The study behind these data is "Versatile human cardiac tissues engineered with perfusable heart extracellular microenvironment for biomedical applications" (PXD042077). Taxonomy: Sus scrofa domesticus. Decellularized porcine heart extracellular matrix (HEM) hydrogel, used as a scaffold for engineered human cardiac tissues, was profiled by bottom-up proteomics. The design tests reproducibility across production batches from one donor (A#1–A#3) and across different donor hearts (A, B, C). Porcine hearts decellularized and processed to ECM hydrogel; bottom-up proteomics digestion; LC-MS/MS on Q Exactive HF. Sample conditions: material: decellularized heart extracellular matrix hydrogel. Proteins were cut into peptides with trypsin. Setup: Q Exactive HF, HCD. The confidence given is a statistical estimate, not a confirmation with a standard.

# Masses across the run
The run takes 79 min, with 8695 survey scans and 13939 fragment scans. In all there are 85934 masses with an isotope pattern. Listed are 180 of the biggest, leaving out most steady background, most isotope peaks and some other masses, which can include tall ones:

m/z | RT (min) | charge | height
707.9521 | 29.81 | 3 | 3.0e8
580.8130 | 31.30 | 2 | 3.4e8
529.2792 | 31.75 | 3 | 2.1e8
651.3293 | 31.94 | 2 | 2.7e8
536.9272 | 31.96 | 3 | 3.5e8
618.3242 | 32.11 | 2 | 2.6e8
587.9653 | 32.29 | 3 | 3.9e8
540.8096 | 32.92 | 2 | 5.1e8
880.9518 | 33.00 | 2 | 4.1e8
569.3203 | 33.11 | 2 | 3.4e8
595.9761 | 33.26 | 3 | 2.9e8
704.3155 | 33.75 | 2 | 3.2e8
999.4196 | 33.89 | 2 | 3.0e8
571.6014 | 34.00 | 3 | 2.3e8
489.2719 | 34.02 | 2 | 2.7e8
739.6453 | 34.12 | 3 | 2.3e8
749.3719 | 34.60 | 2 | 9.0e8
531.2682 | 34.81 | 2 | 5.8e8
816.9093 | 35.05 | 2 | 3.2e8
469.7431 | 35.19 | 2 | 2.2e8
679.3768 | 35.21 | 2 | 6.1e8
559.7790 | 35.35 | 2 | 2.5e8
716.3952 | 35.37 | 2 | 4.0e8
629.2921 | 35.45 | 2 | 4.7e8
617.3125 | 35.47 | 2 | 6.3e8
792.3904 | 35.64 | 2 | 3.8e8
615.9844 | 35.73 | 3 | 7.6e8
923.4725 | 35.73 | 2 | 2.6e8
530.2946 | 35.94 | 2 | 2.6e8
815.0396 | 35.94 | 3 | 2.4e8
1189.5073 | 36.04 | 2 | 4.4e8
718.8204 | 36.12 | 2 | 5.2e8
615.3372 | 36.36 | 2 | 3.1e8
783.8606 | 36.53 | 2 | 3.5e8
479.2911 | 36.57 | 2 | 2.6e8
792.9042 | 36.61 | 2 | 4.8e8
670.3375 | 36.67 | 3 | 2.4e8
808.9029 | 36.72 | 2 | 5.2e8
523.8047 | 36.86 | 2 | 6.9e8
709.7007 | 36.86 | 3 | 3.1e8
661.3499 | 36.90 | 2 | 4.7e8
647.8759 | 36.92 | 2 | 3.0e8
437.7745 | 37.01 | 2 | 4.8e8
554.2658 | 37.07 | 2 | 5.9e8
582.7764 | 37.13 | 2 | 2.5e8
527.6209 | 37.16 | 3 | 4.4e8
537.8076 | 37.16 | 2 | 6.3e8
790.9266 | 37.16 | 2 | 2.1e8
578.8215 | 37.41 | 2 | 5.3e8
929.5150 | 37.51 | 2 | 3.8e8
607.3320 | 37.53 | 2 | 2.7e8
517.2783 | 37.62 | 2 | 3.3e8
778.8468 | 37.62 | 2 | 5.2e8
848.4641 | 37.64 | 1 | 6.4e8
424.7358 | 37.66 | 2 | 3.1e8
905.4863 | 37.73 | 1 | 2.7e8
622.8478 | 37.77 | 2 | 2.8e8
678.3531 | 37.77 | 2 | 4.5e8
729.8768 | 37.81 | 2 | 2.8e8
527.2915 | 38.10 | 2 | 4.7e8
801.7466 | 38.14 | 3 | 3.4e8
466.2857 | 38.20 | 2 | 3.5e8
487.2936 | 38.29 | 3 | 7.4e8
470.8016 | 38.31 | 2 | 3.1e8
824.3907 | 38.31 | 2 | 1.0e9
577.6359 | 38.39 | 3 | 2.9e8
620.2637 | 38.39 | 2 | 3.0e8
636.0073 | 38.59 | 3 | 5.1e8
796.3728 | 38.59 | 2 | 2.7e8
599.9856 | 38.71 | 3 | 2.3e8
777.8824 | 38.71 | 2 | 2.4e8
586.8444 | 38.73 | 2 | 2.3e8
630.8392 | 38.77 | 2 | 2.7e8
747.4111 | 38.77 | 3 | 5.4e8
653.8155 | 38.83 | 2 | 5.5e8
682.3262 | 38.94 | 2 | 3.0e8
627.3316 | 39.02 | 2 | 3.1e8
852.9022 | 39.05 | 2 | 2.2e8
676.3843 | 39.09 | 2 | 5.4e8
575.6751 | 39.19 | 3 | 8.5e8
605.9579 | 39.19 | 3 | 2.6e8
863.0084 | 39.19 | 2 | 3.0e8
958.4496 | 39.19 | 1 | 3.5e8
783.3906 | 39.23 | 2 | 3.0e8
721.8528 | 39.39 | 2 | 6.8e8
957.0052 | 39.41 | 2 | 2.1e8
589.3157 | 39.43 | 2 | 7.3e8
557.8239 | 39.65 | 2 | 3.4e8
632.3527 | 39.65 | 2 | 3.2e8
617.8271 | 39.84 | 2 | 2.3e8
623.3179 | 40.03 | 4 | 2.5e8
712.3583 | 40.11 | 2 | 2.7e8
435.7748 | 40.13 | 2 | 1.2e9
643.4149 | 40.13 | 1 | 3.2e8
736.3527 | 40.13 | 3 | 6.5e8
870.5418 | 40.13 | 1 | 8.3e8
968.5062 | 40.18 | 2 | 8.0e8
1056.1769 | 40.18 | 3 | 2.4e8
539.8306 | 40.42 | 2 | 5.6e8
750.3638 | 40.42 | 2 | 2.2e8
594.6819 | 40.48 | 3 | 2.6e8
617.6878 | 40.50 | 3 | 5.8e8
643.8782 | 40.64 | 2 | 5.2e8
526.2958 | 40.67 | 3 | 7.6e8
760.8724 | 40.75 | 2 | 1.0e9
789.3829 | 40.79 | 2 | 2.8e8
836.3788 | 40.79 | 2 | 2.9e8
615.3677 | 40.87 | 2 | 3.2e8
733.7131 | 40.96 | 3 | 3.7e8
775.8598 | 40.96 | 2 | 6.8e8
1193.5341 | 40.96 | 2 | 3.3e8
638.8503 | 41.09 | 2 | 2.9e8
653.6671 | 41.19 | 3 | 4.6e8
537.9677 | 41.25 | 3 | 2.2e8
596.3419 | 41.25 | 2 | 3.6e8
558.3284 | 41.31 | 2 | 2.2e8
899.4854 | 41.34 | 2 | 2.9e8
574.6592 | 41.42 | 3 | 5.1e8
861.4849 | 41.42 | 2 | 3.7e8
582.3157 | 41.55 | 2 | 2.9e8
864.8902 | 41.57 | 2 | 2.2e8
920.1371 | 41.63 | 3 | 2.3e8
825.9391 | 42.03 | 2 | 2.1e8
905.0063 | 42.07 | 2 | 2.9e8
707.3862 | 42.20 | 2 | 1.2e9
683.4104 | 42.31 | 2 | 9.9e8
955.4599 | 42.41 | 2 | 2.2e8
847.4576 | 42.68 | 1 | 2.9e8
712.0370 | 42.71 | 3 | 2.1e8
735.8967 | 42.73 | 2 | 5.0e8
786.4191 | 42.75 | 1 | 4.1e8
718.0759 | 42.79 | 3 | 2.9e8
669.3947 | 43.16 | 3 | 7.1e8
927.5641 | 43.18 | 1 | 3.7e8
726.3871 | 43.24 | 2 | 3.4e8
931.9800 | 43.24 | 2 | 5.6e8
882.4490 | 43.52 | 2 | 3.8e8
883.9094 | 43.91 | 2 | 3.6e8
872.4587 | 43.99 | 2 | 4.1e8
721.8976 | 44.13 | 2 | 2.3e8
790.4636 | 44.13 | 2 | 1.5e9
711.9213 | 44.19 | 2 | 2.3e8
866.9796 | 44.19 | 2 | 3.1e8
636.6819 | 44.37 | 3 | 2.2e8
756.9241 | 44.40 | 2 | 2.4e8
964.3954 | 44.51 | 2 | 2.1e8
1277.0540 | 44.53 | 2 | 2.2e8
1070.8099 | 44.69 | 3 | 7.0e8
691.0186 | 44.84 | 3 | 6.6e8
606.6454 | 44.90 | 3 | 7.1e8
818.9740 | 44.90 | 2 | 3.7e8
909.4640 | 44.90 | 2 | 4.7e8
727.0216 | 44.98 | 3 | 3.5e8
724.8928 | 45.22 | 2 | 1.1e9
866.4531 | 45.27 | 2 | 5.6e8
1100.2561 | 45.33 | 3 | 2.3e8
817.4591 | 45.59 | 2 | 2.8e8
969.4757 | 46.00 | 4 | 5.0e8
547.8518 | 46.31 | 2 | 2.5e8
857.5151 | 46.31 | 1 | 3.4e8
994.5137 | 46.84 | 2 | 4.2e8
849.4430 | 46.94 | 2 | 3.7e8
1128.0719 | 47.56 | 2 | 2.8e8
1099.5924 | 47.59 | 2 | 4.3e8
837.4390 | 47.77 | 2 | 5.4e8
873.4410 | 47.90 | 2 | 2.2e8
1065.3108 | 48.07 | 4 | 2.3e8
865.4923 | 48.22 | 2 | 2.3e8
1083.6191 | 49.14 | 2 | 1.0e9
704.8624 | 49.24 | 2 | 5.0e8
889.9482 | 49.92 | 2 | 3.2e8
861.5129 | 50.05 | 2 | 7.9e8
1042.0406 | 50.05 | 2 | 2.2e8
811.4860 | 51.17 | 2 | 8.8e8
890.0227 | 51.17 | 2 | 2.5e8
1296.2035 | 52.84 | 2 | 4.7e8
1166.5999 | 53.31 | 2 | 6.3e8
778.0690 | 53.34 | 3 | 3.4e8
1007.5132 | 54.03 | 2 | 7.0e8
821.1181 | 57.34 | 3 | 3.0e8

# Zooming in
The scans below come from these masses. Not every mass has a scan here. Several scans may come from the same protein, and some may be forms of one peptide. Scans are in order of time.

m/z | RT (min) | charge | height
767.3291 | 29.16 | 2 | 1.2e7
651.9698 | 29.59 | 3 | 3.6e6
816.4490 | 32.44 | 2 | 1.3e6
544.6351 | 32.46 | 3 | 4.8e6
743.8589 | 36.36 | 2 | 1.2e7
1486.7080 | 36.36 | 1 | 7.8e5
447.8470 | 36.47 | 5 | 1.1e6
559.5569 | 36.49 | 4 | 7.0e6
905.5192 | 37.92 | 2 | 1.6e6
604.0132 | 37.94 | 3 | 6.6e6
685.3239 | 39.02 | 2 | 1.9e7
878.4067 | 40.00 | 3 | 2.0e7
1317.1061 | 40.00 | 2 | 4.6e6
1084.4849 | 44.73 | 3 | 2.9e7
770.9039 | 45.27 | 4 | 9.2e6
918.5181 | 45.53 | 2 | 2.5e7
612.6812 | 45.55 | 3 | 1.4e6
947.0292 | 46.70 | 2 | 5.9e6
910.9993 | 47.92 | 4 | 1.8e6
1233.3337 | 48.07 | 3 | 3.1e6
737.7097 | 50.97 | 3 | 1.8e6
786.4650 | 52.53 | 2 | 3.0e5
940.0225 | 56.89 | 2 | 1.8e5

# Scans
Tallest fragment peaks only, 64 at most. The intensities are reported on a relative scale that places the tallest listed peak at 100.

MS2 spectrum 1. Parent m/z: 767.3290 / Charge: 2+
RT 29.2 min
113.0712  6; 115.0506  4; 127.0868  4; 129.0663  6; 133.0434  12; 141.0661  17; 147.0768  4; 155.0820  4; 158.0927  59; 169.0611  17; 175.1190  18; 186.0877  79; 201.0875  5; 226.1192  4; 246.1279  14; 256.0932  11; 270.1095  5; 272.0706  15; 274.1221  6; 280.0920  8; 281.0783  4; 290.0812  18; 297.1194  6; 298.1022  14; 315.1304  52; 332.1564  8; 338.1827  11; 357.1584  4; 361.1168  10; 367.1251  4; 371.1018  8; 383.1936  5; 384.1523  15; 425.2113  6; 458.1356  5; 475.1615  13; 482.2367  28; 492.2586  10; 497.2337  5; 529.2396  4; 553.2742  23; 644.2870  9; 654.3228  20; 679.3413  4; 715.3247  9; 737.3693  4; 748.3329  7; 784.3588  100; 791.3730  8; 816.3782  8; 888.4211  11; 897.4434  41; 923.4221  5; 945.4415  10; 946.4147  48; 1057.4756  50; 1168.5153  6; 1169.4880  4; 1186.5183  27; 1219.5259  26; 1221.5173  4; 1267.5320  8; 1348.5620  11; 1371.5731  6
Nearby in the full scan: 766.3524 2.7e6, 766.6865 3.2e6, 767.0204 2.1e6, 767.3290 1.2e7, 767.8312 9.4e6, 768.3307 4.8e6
Peak annotations: none
Top hit: unknown

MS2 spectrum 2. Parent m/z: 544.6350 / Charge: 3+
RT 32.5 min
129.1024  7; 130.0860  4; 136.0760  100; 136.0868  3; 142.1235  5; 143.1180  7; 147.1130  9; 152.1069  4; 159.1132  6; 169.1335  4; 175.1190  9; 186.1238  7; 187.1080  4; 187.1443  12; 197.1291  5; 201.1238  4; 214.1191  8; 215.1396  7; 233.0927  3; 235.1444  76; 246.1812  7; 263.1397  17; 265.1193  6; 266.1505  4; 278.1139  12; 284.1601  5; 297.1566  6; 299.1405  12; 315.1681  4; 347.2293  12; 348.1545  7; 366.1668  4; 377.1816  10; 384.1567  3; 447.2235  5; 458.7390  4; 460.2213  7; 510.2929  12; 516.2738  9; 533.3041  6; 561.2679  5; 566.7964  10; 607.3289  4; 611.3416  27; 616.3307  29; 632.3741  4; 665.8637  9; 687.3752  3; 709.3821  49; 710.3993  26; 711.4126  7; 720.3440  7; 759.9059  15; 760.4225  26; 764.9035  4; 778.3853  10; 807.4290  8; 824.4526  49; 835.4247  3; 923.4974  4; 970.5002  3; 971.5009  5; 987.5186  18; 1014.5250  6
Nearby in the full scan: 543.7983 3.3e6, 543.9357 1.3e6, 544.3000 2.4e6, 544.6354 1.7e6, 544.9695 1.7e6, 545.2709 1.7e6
Peak annotations: [(175.12, "y1+"), (778.39, "y7+"), (516.27, "y9++"), (566.80, "y10++"), (616.33, "y11++"), (665.86, "y12++"), (709.38, "y13++"), (759.91, "y14++"), (215.14, "b2+"), (458.74, "y8-H2O++"), (607.33, "y11-H2O++"), (197.13, "b2-H2O+"), (284.16, "b3-H2O+"), (187.14, "a2+")]
Top hit: LTSVVTPRPFGSQSR
Match probability: 0.99
Other contenders: nothing close
From: LIM domain 7 (A0A4X1V6M2)

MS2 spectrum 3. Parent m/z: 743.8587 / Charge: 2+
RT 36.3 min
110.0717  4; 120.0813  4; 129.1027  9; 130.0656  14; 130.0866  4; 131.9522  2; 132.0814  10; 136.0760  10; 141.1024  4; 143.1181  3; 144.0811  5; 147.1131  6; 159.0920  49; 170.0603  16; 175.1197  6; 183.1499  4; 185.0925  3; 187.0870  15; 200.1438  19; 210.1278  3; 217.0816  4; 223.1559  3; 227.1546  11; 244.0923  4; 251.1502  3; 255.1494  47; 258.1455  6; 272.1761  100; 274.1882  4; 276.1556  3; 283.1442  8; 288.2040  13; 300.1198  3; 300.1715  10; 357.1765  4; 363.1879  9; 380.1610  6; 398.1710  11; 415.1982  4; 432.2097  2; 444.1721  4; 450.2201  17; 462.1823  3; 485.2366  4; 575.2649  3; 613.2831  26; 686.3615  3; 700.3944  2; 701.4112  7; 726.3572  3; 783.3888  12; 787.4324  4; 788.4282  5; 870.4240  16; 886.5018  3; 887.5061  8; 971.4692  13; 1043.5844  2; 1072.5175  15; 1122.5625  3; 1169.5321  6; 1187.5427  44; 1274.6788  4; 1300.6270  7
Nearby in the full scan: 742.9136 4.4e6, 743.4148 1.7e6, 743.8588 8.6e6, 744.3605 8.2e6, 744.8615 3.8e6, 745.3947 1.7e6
Peak annotations: [(147.11, "y1+"), (276.16, "y2+"), (363.19, "y3+"), (450.22, "y4+"), (613.28, "y5+"), (783.39, "y7+"), (870.42, "y8+"), (971.47, "y9+"), (1072.52, "y10+"), (1187.54, "y11+"), (1300.63, "y12+"), (300.17, "b2+"), (415.20, "b3+"), (129.10, "y1-H2O+"), (130.09, "y1-NH3+"), (258.15, "y2-H2O+"), (432.21, "y4-H2O+"), (1169.53, "y11-H2O+"), (272.18, "a2+"), (217.08, "internal DT"), (136.08, "imm Y"), (159.09, "imm W")]
Top hit: WIDTTSGIYSSEK
Match probability: 0.99
Other contenders: nothing close
From: LIM domain 7 (A0A4X1V6M2)

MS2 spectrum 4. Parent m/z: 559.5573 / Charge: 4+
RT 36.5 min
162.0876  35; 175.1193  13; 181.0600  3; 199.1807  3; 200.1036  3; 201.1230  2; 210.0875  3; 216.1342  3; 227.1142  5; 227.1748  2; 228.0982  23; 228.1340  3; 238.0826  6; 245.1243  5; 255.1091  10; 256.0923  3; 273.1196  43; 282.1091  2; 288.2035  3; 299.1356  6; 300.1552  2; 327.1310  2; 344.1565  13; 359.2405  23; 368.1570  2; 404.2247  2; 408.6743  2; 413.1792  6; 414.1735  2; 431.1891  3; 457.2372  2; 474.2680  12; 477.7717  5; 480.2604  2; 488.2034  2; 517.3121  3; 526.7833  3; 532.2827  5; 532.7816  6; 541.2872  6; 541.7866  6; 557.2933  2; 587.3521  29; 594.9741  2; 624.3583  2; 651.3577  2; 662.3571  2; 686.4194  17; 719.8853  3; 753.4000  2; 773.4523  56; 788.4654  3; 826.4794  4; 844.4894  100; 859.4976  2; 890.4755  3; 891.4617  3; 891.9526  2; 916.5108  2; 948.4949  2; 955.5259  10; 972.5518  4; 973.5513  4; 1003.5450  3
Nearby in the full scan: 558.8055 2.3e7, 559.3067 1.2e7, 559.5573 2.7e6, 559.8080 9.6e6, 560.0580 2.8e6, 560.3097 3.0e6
Peak annotations: [(175.12, "y1+"), (624.36, "y5+"), (753.40, "y6+"), (651.36, "y12++"), (719.89, "y13++"), (480.26, "y13+++"), (891.46, "y16++"), (228.13, "b2+"), (557.29, "y10-H2O++")]
Top hit: VQLLDEVHGLALGHEAHLQR
Match probability: 0.90
Other contenders: nothing close
From: EMI domain-containing protein (A0A8D1WEG5)

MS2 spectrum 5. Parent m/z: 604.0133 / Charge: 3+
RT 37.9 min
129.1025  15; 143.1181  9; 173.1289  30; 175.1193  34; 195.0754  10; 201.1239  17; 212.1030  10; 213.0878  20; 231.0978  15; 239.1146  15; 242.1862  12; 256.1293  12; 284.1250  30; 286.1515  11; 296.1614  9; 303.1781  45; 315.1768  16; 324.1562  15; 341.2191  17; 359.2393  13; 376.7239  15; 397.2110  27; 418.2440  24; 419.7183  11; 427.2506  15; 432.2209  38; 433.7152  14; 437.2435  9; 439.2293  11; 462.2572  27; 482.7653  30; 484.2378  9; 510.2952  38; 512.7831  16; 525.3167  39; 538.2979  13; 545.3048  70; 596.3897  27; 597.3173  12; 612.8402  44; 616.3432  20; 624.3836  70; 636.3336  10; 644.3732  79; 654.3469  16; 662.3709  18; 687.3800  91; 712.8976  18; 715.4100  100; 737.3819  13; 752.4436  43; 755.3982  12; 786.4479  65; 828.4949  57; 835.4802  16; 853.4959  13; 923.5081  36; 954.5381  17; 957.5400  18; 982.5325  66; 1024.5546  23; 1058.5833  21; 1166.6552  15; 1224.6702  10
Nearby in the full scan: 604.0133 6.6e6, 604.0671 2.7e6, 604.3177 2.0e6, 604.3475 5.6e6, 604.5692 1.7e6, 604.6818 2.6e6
Peak annotations: [(175.12, "y1+"), (303.18, "y2+"), (432.22, "y3+"), (545.30, "y4+"), (644.37, "y5+"), (715.41, "y6+"), (828.49, "y7+"), (957.54, "y8+"), (1058.58, "y9+"), (315.18, "b3+"), (525.32, "b5+"), (624.38, "b6+"), (752.44, "b7+"), (376.72, "b7++"), (853.50, "b8+"), (427.25, "b8++"), (982.53, "b9+"), (1166.66, "b11+"), (286.15, "y2-NH3+"), (835.48, "b8-H2O+"), (418.24, "b8-H2O++"), (482.77, "b9-H2O++"), (596.39, "a6+"), (954.54, "a9+"), (213.09, "internal TE-H2O"), (231.10, "internal TE"), (341.22, "internal LVQ")]
Top hit: SARPLVQTELAVLEQR
Match probability: 0.99
Other contenders: nothing close
From: EMI domain-containing protein (A0A8D1WEG5)

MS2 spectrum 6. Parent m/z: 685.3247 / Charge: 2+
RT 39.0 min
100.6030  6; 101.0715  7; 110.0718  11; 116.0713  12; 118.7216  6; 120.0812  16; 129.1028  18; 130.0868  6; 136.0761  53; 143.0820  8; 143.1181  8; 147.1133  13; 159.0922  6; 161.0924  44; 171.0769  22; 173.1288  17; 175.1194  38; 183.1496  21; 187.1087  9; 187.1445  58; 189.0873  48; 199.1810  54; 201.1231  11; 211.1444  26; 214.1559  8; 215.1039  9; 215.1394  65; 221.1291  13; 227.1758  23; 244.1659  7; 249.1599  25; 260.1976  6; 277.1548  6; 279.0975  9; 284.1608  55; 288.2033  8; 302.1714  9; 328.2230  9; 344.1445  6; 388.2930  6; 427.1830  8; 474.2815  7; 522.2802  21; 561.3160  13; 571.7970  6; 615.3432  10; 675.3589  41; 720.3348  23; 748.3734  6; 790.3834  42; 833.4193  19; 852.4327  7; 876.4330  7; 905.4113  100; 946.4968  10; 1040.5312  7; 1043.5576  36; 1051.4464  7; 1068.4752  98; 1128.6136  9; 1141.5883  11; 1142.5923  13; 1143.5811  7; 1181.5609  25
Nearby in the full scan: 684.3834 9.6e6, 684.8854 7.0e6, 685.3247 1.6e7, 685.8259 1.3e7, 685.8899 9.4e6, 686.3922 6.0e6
Peak annotations: [(175.12, "y1+"), (288.20, "y2+"), (474.28, "y3+"), (561.32, "y4+"), (675.36, "y5+"), (790.38, "y6+"), (905.41, "y7+"), (1068.48, "y8+"), (1181.56, "y9+"), (189.09, "b2+"), (302.17, "b3+"), (1051.45, "y8-NH3+"), (171.08, "b2-H2O+"), (284.16, "b3-H2O+"), (161.09, "a2+"), (173.13, "internal SL-CO"), (201.12, "internal SL"), (249.16, "internal LY-CO"), (277.15, "internal LY"), (279.10, "internal YD"), (136.08, "imm Y"), (159.09, "imm W")]
Top hit: TSLYDDNSWIR
Match probability: 0.99
Other contenders: nothing close
From: LIM domain 7 (A0A4X1V6M2)

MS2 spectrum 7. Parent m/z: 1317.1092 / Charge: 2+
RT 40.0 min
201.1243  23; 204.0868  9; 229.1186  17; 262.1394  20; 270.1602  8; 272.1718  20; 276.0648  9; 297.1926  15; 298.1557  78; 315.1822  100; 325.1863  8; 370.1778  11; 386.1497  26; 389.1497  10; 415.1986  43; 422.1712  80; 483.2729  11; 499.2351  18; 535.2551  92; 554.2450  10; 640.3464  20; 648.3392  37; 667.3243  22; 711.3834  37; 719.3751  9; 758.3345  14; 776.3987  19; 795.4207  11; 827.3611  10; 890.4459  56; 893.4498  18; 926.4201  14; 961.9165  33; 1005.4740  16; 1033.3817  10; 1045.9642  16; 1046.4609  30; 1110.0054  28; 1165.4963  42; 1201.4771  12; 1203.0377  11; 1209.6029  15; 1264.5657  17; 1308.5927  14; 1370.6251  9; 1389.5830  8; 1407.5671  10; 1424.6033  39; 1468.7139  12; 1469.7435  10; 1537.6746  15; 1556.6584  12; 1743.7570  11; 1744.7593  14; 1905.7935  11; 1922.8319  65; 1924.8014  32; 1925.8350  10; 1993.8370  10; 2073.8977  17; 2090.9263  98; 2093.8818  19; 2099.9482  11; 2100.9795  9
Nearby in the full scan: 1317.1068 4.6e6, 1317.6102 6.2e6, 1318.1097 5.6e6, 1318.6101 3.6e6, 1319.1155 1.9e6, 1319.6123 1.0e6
Peak annotations: [(262.14, "y2+"), (422.17, "y3+"), (535.26, "y4+"), (648.34, "y5+"), (719.38, "y6+"), (776.40, "y7+"), (890.45, "y8+"), (1005.47, "y9+"), (1165.50, "y10+"), (1264.57, "y11+"), (1424.60, "y12+"), (1537.67, "y13+"), (1922.83, "y16+"), (961.92, "y16++"), (1993.84, "y17+"), (2090.93, "y18+"), (1045.96, "y18++"), (1110.01, "y19++"), (1203.04, "y20++"), (229.12, "b2+"), (415.20, "b3+"), (640.35, "b5+"), (711.38, "b6+"), (1209.60, "b10+"), (1468.71, "b12+"), (1743.76, "b14+"), (1407.57, "y12-NH3+"), (1905.79, "y16-NH3+"), (2073.90, "y18-NH3+"), (201.12, "a2+"), (1308.59, "parent-NH3++"), (276.06, "internal C(cam)D"), (297.19, "internal KPA"), (315.18, "internal WK"), (386.15, "internal PC(cam)Q"), (389.15, "internal LC(cam)D"), (483.27, "internal WKPA"), (499.24, "internal PC(cam)QI"), (667.32, "internal PAPC(cam)QI"), (758.33, "internal PC(cam)QIC(cam)V"), (1046.46, "y18++ isotope"), (1744.76, "b14+ isotope")]
Top hit: DIWKPAPC(cam)QIC(cam)VC(cam)DNGAILC(cam)DK
Match probability: 0.99
Other contenders: nothing close
From: Collagen type V alpha 2 chain (COL5A2, A0A8D0XNT6)

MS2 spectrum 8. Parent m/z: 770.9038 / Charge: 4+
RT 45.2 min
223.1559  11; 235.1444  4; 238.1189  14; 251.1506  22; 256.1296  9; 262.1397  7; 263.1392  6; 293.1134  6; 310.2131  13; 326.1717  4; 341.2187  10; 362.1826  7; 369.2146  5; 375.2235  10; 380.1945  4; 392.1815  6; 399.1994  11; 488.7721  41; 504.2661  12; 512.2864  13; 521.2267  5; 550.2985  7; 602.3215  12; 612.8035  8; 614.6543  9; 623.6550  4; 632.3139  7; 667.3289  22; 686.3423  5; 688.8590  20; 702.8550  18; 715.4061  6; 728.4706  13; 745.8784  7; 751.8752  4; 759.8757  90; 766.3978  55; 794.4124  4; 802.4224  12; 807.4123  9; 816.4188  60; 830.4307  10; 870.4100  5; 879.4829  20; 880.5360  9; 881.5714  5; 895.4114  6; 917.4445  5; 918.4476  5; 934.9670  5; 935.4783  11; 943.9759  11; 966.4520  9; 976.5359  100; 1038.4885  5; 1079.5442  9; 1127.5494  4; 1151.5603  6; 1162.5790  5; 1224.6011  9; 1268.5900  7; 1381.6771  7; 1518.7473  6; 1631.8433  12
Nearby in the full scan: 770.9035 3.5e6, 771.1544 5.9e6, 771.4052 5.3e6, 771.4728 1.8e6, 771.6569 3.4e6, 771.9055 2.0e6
Peak annotations: none
Top hit: unknown

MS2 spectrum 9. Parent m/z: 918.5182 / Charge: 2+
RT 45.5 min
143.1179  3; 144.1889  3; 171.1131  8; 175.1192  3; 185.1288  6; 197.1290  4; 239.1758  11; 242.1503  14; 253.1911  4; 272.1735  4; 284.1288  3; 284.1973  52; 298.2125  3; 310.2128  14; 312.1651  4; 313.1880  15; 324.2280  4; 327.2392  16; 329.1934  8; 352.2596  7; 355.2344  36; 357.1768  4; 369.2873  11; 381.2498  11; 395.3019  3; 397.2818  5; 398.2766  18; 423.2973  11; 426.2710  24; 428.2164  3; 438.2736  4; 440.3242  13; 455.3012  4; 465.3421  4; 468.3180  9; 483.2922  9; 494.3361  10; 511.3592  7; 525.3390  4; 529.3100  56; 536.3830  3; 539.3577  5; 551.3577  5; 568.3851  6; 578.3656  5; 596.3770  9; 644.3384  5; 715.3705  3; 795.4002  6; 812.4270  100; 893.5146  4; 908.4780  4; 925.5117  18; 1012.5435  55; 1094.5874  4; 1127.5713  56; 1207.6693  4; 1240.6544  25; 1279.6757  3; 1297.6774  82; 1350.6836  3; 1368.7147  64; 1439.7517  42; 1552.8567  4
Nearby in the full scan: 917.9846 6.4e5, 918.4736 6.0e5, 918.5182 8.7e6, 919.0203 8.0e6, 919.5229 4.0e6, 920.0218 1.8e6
Peak annotations: [(175.12, "y1+"), (272.17, "y2+"), (329.19, "y3+"), (529.31, "y5+"), (644.34, "y6+"), (715.37, "y7+"), (812.43, "y8+"), (925.51, "y9+"), (1012.54, "y10+"), (1127.57, "y11+"), (1240.65, "y12+"), (1297.68, "y13+"), (1368.71, "y14+"), (1439.75, "y15+"), (171.11, "b2+"), (284.20, "b3+"), (397.28, "b4+"), (468.32, "b5+"), (539.36, "b6+"), (596.38, "b7+"), (312.17, "y3-NH3+"), (795.40, "y8-NH3+"), (908.48, "y9-NH3+"), (1279.68, "y13-H2O+"), (578.37, "b7-H2O+"), (893.51, "b10-H2O+"), (143.12, "a2+"), (369.29, "a4+"), (440.32, "a5+"), (511.36, "a6+"), (568.39, "a7+"), (185.13, "internal LA"), (242.15, "internal AGL"), (298.21, "internal LLA"), (313.19, "internal LAAG"), (355.23, "internal GLLA"), (357.18, "internal AGLD")]
Top hit: LGLLAAGLDSLPADSLGPR
Match probability: 0.99
Other contenders: nothing close
From: EMI domain-containing protein (A0A8D1WEG5)

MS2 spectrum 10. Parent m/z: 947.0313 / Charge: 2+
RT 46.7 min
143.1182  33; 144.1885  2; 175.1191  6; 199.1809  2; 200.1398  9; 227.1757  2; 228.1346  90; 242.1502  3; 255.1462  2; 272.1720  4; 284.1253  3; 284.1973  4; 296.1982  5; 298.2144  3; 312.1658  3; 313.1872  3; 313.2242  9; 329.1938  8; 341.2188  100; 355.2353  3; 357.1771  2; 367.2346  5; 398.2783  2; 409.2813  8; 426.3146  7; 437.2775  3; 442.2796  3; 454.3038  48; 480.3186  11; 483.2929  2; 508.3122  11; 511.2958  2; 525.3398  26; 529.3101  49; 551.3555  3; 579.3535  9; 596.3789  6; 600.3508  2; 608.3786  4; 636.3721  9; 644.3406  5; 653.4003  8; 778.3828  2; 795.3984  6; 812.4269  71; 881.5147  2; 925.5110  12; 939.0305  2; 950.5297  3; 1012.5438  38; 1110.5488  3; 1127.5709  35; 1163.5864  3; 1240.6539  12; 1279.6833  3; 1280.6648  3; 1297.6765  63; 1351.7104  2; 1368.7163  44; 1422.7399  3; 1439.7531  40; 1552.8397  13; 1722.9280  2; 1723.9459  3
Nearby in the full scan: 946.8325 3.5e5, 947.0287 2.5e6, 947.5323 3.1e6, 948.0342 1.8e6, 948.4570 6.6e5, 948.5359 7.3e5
Relative to scan 9, the neutral mass is about 57.03 Da heavier. Shared peaks include that scan's y8+, y9+, y10+, y11+, y12+, y13+, y14+ and y15+. Shifted by that mass: that scan's b2+ to 228.13, b3+ to 341.22, b4+ to 454.30, b5+ to 525.34, b6+ to 596.38.
Peak annotations: [(175.12, "y1+"), (272.17, "y2+"), (329.19, "y3+"), (442.28, "y4+"), (529.31, "y5+"), (644.34, "y6+"), (812.43, "y8+"), (925.51, "y9+"), (1012.54, "y10+"), (1127.57, "y11+"), (1240.65, "y12+"), (1297.68, "y13+"), (1368.72, "y14+"), (1439.75, "y15+"), (1552.84, "y16+"), (1722.93, "y18+"), (228.13, "b2+"), (341.22, "b3+"), (454.30, "b4+"), (525.34, "b5+"), (596.38, "b6+"), (653.40, "b7+"), (881.51, "b9+"), (255.15, "y2-NH3+"), (312.17, "y3-NH3+"), (511.30, "y5-H2O+"), (795.40, "y8-NH3+"), (1110.55, "y11-NH3+"), (950.53, "b10-H2O+"), (143.12, "a1+"), (200.14, "a2+"), (313.22, "a3+"), (199.18, "internal LL-CO"), (227.18, "internal LL"), (242.15, "internal AGL"), (284.13, "internal PAD"), (284.20, "internal GLL"), (298.21, "internal LLA"), (313.19, "internal LAAG"), (355.24, "internal GLLA"), (357.18, "internal AGLD"), (1723.95, "y18+ isotope")]
Top hit: (cam)-LGLLAAGLDSLPADSLGPR
Match probability: 0.75
Other contenders: nothing close
From: EMI domain-containing protein (A0A8D1WEG5), if the peptide is right

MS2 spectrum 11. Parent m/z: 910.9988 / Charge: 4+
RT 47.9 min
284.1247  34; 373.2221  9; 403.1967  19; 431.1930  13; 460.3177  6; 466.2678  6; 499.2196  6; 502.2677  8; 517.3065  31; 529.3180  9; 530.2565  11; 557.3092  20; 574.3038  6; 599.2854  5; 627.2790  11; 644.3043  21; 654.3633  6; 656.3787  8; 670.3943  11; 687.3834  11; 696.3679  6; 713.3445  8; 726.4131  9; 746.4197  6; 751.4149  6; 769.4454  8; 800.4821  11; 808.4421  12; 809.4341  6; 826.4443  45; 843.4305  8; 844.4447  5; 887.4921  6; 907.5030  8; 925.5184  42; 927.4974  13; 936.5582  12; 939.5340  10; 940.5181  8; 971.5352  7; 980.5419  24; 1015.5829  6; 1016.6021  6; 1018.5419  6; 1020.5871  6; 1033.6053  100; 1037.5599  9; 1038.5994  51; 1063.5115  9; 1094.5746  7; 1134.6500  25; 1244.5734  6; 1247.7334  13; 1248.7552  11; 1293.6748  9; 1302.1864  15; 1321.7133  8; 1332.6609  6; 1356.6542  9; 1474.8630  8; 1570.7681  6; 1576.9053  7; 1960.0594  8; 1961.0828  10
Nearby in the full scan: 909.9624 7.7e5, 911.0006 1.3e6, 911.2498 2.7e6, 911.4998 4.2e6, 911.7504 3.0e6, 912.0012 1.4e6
Peak annotations: [(460.32, "y4+"), (726.41, "y6+"), (936.56, "y8+"), (1033.61, "y9+"), (517.31, "y9++"), (1134.65, "y10+"), (1247.73, "y11+"), (1474.86, "y14+"), (1960.06, "y19+"), (980.54, "y19++"), (1037.56, "y20++"), (1302.19, "y25++"), (466.27, "b5+"), (826.44, "b9+"), (925.52, "b10+"), (1038.60, "b11+"), (1321.71, "b14+"), (1015.58, "y9-H2O+"), (971.54, "y19-H2O++"), (1293.67, "y25-NH3++"), (751.41, "b8-H2O+"), (808.44, "b9-H2O+"), (907.50, "b10-H2O+"), (1020.59, "b11-H2O+"), (284.12, "internal PEG"), (431.19, "internal PEGF"), (557.31, "internal PVGFGV"), (644.30, "internal PEGFVN"), (687.38, "internal PPLHEI")]
Top hit: VPATPVGFGVIPEGFVNPGETTGGLLTPPLHEILSK
Match probability: 0.90
Other contenders: nothing close
From: EMI domain-containing protein (A0A8D1WEG5)

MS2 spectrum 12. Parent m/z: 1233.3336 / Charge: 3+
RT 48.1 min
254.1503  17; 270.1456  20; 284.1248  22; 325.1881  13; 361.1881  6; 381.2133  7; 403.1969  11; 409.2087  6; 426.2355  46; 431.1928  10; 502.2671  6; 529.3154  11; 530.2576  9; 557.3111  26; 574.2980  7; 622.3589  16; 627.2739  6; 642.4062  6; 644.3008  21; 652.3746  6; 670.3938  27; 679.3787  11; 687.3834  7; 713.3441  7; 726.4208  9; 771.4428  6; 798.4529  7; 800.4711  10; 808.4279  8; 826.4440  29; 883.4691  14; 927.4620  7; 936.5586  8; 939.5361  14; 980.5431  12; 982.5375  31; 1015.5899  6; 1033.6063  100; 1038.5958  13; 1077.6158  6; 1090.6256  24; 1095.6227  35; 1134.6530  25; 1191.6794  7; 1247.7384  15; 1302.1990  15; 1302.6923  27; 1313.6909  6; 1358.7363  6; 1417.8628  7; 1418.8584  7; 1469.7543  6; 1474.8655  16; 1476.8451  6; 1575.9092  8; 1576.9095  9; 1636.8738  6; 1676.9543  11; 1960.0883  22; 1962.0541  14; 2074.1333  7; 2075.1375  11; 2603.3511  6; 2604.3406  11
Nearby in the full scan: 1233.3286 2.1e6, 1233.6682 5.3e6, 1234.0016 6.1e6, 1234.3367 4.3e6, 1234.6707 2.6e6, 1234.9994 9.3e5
Relative to scan 11, this peptide measures about 57.01 Da heavier. Shared peaks include that scan's y8+, y9+, y10+, y11+, y14+, y19+, y19++ and y25++. Moved by the same mass: that scan's b9+ to 883.47, b10+ to 982.54, b11+ to 1095.62.
Peak annotations: [(726.42, "y6+"), (936.56, "y8+"), (1033.61, "y9+"), (1134.65, "y10+"), (1247.74, "y11+"), (1474.87, "y14+"), (1575.91, "y15+"), (1676.95, "y16+"), (1960.09, "y19+"), (980.54, "y19++"), (2074.13, "y20+"), (1302.20, "y25++"), (1358.74, "y26++"), (1636.87, "y32++"), (254.15, "b2+"), (325.19, "b3+"), (426.24, "b4+"), (622.36, "b6+"), (679.38, "b7+"), (826.44, "b8+"), (883.47, "b9+"), (982.54, "b10+"), (1095.62, "b11+"), (1015.59, "y9-H2O+"), (1077.62, "b11-H2O+"), (798.45, "a8+"), (270.15, "internal PAT"), (284.12, "internal PEG"), (361.19, "internal FVN"), (431.19, "internal PEGF"), (557.31, "internal PVGFGV"), (574.30, "internal PPLHE"), (644.30, "internal PEGFVN"), (687.38, "internal PPLHEI"), (1302.69, "y25++ isotope"), (1576.91, "y15+ isotope"), (2075.14, "y20+ isotope")]
Top hit: (cam)-VPATPVGFGVIPEGFVNPGETTGGLLTPPLHEILSK
Match probability: 0.75
Other contenders: nothing close
From: EMI domain-containing protein (A0A8D1WEG5), if the peptide is right

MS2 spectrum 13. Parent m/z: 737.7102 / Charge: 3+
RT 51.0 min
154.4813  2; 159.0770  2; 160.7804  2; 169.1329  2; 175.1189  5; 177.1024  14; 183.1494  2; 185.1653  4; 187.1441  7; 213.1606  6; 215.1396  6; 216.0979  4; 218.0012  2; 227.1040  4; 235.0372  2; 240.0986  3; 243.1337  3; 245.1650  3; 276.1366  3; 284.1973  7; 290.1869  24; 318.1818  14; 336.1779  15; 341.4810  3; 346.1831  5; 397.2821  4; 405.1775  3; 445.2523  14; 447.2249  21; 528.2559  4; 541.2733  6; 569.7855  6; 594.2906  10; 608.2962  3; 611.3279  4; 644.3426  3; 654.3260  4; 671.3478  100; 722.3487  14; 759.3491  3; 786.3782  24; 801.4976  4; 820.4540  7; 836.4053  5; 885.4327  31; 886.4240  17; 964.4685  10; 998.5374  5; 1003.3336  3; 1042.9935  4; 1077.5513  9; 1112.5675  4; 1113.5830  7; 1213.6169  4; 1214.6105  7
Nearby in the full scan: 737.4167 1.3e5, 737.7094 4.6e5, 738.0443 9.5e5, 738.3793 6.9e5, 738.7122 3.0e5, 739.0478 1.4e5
Peak annotations: none
Top hit: unidentified

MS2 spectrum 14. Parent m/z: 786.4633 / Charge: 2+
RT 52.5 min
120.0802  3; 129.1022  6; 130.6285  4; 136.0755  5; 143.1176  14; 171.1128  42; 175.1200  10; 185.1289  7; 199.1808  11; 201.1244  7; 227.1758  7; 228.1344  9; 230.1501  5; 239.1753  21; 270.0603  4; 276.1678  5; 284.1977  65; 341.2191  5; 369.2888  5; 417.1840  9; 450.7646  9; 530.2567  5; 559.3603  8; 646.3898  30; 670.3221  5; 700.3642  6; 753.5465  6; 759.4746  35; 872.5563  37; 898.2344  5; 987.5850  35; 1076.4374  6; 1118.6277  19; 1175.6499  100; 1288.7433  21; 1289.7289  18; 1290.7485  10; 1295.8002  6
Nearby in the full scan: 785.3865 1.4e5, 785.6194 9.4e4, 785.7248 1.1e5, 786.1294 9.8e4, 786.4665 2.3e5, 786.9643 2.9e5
Peak annotations: [(175.12, "y1+"), (276.17, "y2+"), (559.36, "y5+"), (646.39, "y6+"), (759.47, "y7+"), (872.56, "y8+"), (987.59, "y9+"), (1118.63, "y10+"), (1175.65, "y11+"), (1288.74, "y12+"), (171.11, "b2+"), (284.20, "b3+"), (143.12, "a2+"), (185.13, "internal AL"), (199.18, "internal LL-CO"), (201.12, "internal LS"), (227.18, "internal LL"), (417.18, "internal LGMD")]
Top hit: VALLGMDILSALVTR
Match probability: 0.99
Other contenders: nothing close
From: TOG domain-containing protein (A0A8D1H9K6)

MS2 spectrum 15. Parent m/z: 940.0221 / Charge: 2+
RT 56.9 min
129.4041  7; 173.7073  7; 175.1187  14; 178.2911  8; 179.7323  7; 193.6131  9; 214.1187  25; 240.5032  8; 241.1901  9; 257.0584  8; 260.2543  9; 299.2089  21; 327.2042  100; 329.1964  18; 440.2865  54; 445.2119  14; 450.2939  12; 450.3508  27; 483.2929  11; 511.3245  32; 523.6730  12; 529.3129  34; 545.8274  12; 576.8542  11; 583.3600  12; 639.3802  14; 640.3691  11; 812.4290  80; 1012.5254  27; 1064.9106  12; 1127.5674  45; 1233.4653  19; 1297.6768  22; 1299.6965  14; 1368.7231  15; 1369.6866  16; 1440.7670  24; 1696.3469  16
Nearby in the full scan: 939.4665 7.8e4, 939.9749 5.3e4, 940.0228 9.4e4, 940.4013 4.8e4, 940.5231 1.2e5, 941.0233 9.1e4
Against scan 9, this peptide measures about 43.01 Da heavier. Shared peaks include that scan's y1+, y3+, y5+, y8+, y10+, y11+, y13+ and y14+. Moved by the same mass: scan 9's b2+ to 214.12, b3+ to 327.20, b4+ to 440.29, b5+ to 511.32, b7+ to 639.38.
Peak annotations: [(175.12, "y1+"), (329.20, "y3+"), (529.31, "y5+"), (812.43, "y8+"), (1012.53, "y10+"), (1127.57, "y11+"), (1297.68, "y13+"), (1368.72, "y14+"), (214.12, "b2+"), (327.20, "b3+"), (440.29, "b4+"), (511.32, "b5+"), (639.38, "b7+"), (299.21, "a3+")]
Top hit: (carb)-LGLLAAGLDSLPADSLGPR
Match probability: 0.90
Other contenders: nothing close
From: EMI domain-containing protein (A0A8D1WEG5)

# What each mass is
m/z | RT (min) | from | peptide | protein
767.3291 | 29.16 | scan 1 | unlabelled | -
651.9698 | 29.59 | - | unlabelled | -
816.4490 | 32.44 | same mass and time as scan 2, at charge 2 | LTSVVTPRPFGSQSR | LIM domain 7 (A0A4X1V6M2)
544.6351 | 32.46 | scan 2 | LTSVVTPRPFGSQSR | LIM domain 7 (A0A4X1V6M2)
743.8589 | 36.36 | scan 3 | WIDTTSGIYSSEK | LIM domain 7 (A0A4X1V6M2)
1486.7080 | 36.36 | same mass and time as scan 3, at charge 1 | WIDTTSGIYSSEK | LIM domain 7 (A0A4X1V6M2)
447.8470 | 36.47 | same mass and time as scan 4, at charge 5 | VQLLDEVHGLALGHEAHLQR | EMI domain-containing protein (A0A8D1WEG5)
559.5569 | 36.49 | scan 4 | VQLLDEVHGLALGHEAHLQR | EMI domain-containing protein (A0A8D1WEG5)
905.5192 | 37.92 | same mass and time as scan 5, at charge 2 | SARPLVQTELAVLEQR | EMI domain-containing protein (A0A8D1WEG5)
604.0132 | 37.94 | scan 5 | SARPLVQTELAVLEQR | EMI domain-containing protein (A0A8D1WEG5)
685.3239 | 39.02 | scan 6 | TSLYDDNSWIR | LIM domain 7 (A0A4X1V6M2)
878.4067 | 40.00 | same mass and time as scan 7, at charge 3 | DIWKPAPC(cam)QIC(cam)VC(cam)DNGAILC(cam)DK | COL5A2
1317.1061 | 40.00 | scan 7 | DIWKPAPC(cam)QIC(cam)VC(cam)DNGAILC(cam)DK | COL5A2
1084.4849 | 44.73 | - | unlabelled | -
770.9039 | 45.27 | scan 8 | unlabelled | -
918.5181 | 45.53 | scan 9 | LGLLAAGLDSLPADSLGPR | EMI domain-containing protein (A0A8D1WEG5)
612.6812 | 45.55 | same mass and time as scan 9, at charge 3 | LGLLAAGLDSLPADSLGPR | EMI domain-containing protein (A0A8D1WEG5)
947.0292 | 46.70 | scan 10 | (cam)-LGLLAAGLDSLPADSLGPR (uncertain) | EMI domain-containing protein (A0A8D1WEG5), if the peptide is right
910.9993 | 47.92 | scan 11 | VPATPVGFGVIPEGFVNPGETTGGLLTPPLHEILSK | EMI domain-containing protein (A0A8D1WEG5)
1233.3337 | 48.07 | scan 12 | (cam)-VPATPVGFGVIPEGFVNPGETTGGLLTPPLHEILSK (uncertain) | EMI domain-containing protein (A0A8D1WEG5), if the peptide is right
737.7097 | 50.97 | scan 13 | unlabelled | -
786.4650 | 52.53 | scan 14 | VALLGMDILSALVTR | TOG domain-containing protein (A0A8D1H9K6)
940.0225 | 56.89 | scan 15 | (carb)-LGLLAAGLDSLPADSLGPR | EMI domain-containing protein (A0A8D1WEG5)

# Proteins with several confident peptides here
- Scans 2, 3 and 6: 3 peptides of LIM domain 7 (A0A4X1V6M2). These scans cover residues 519-533, 745-757 and 1088-1098 of its 1287 residues.
- Scans 4, 5, 9, 11 and 15: 4 peptides of EMI domain-containing protein (A0A8D1WEG5). These scans cover residues 219-254, 266-285, 498-513 and 703-721 of its 766 residues. Scans 10 and 12 may belong here too.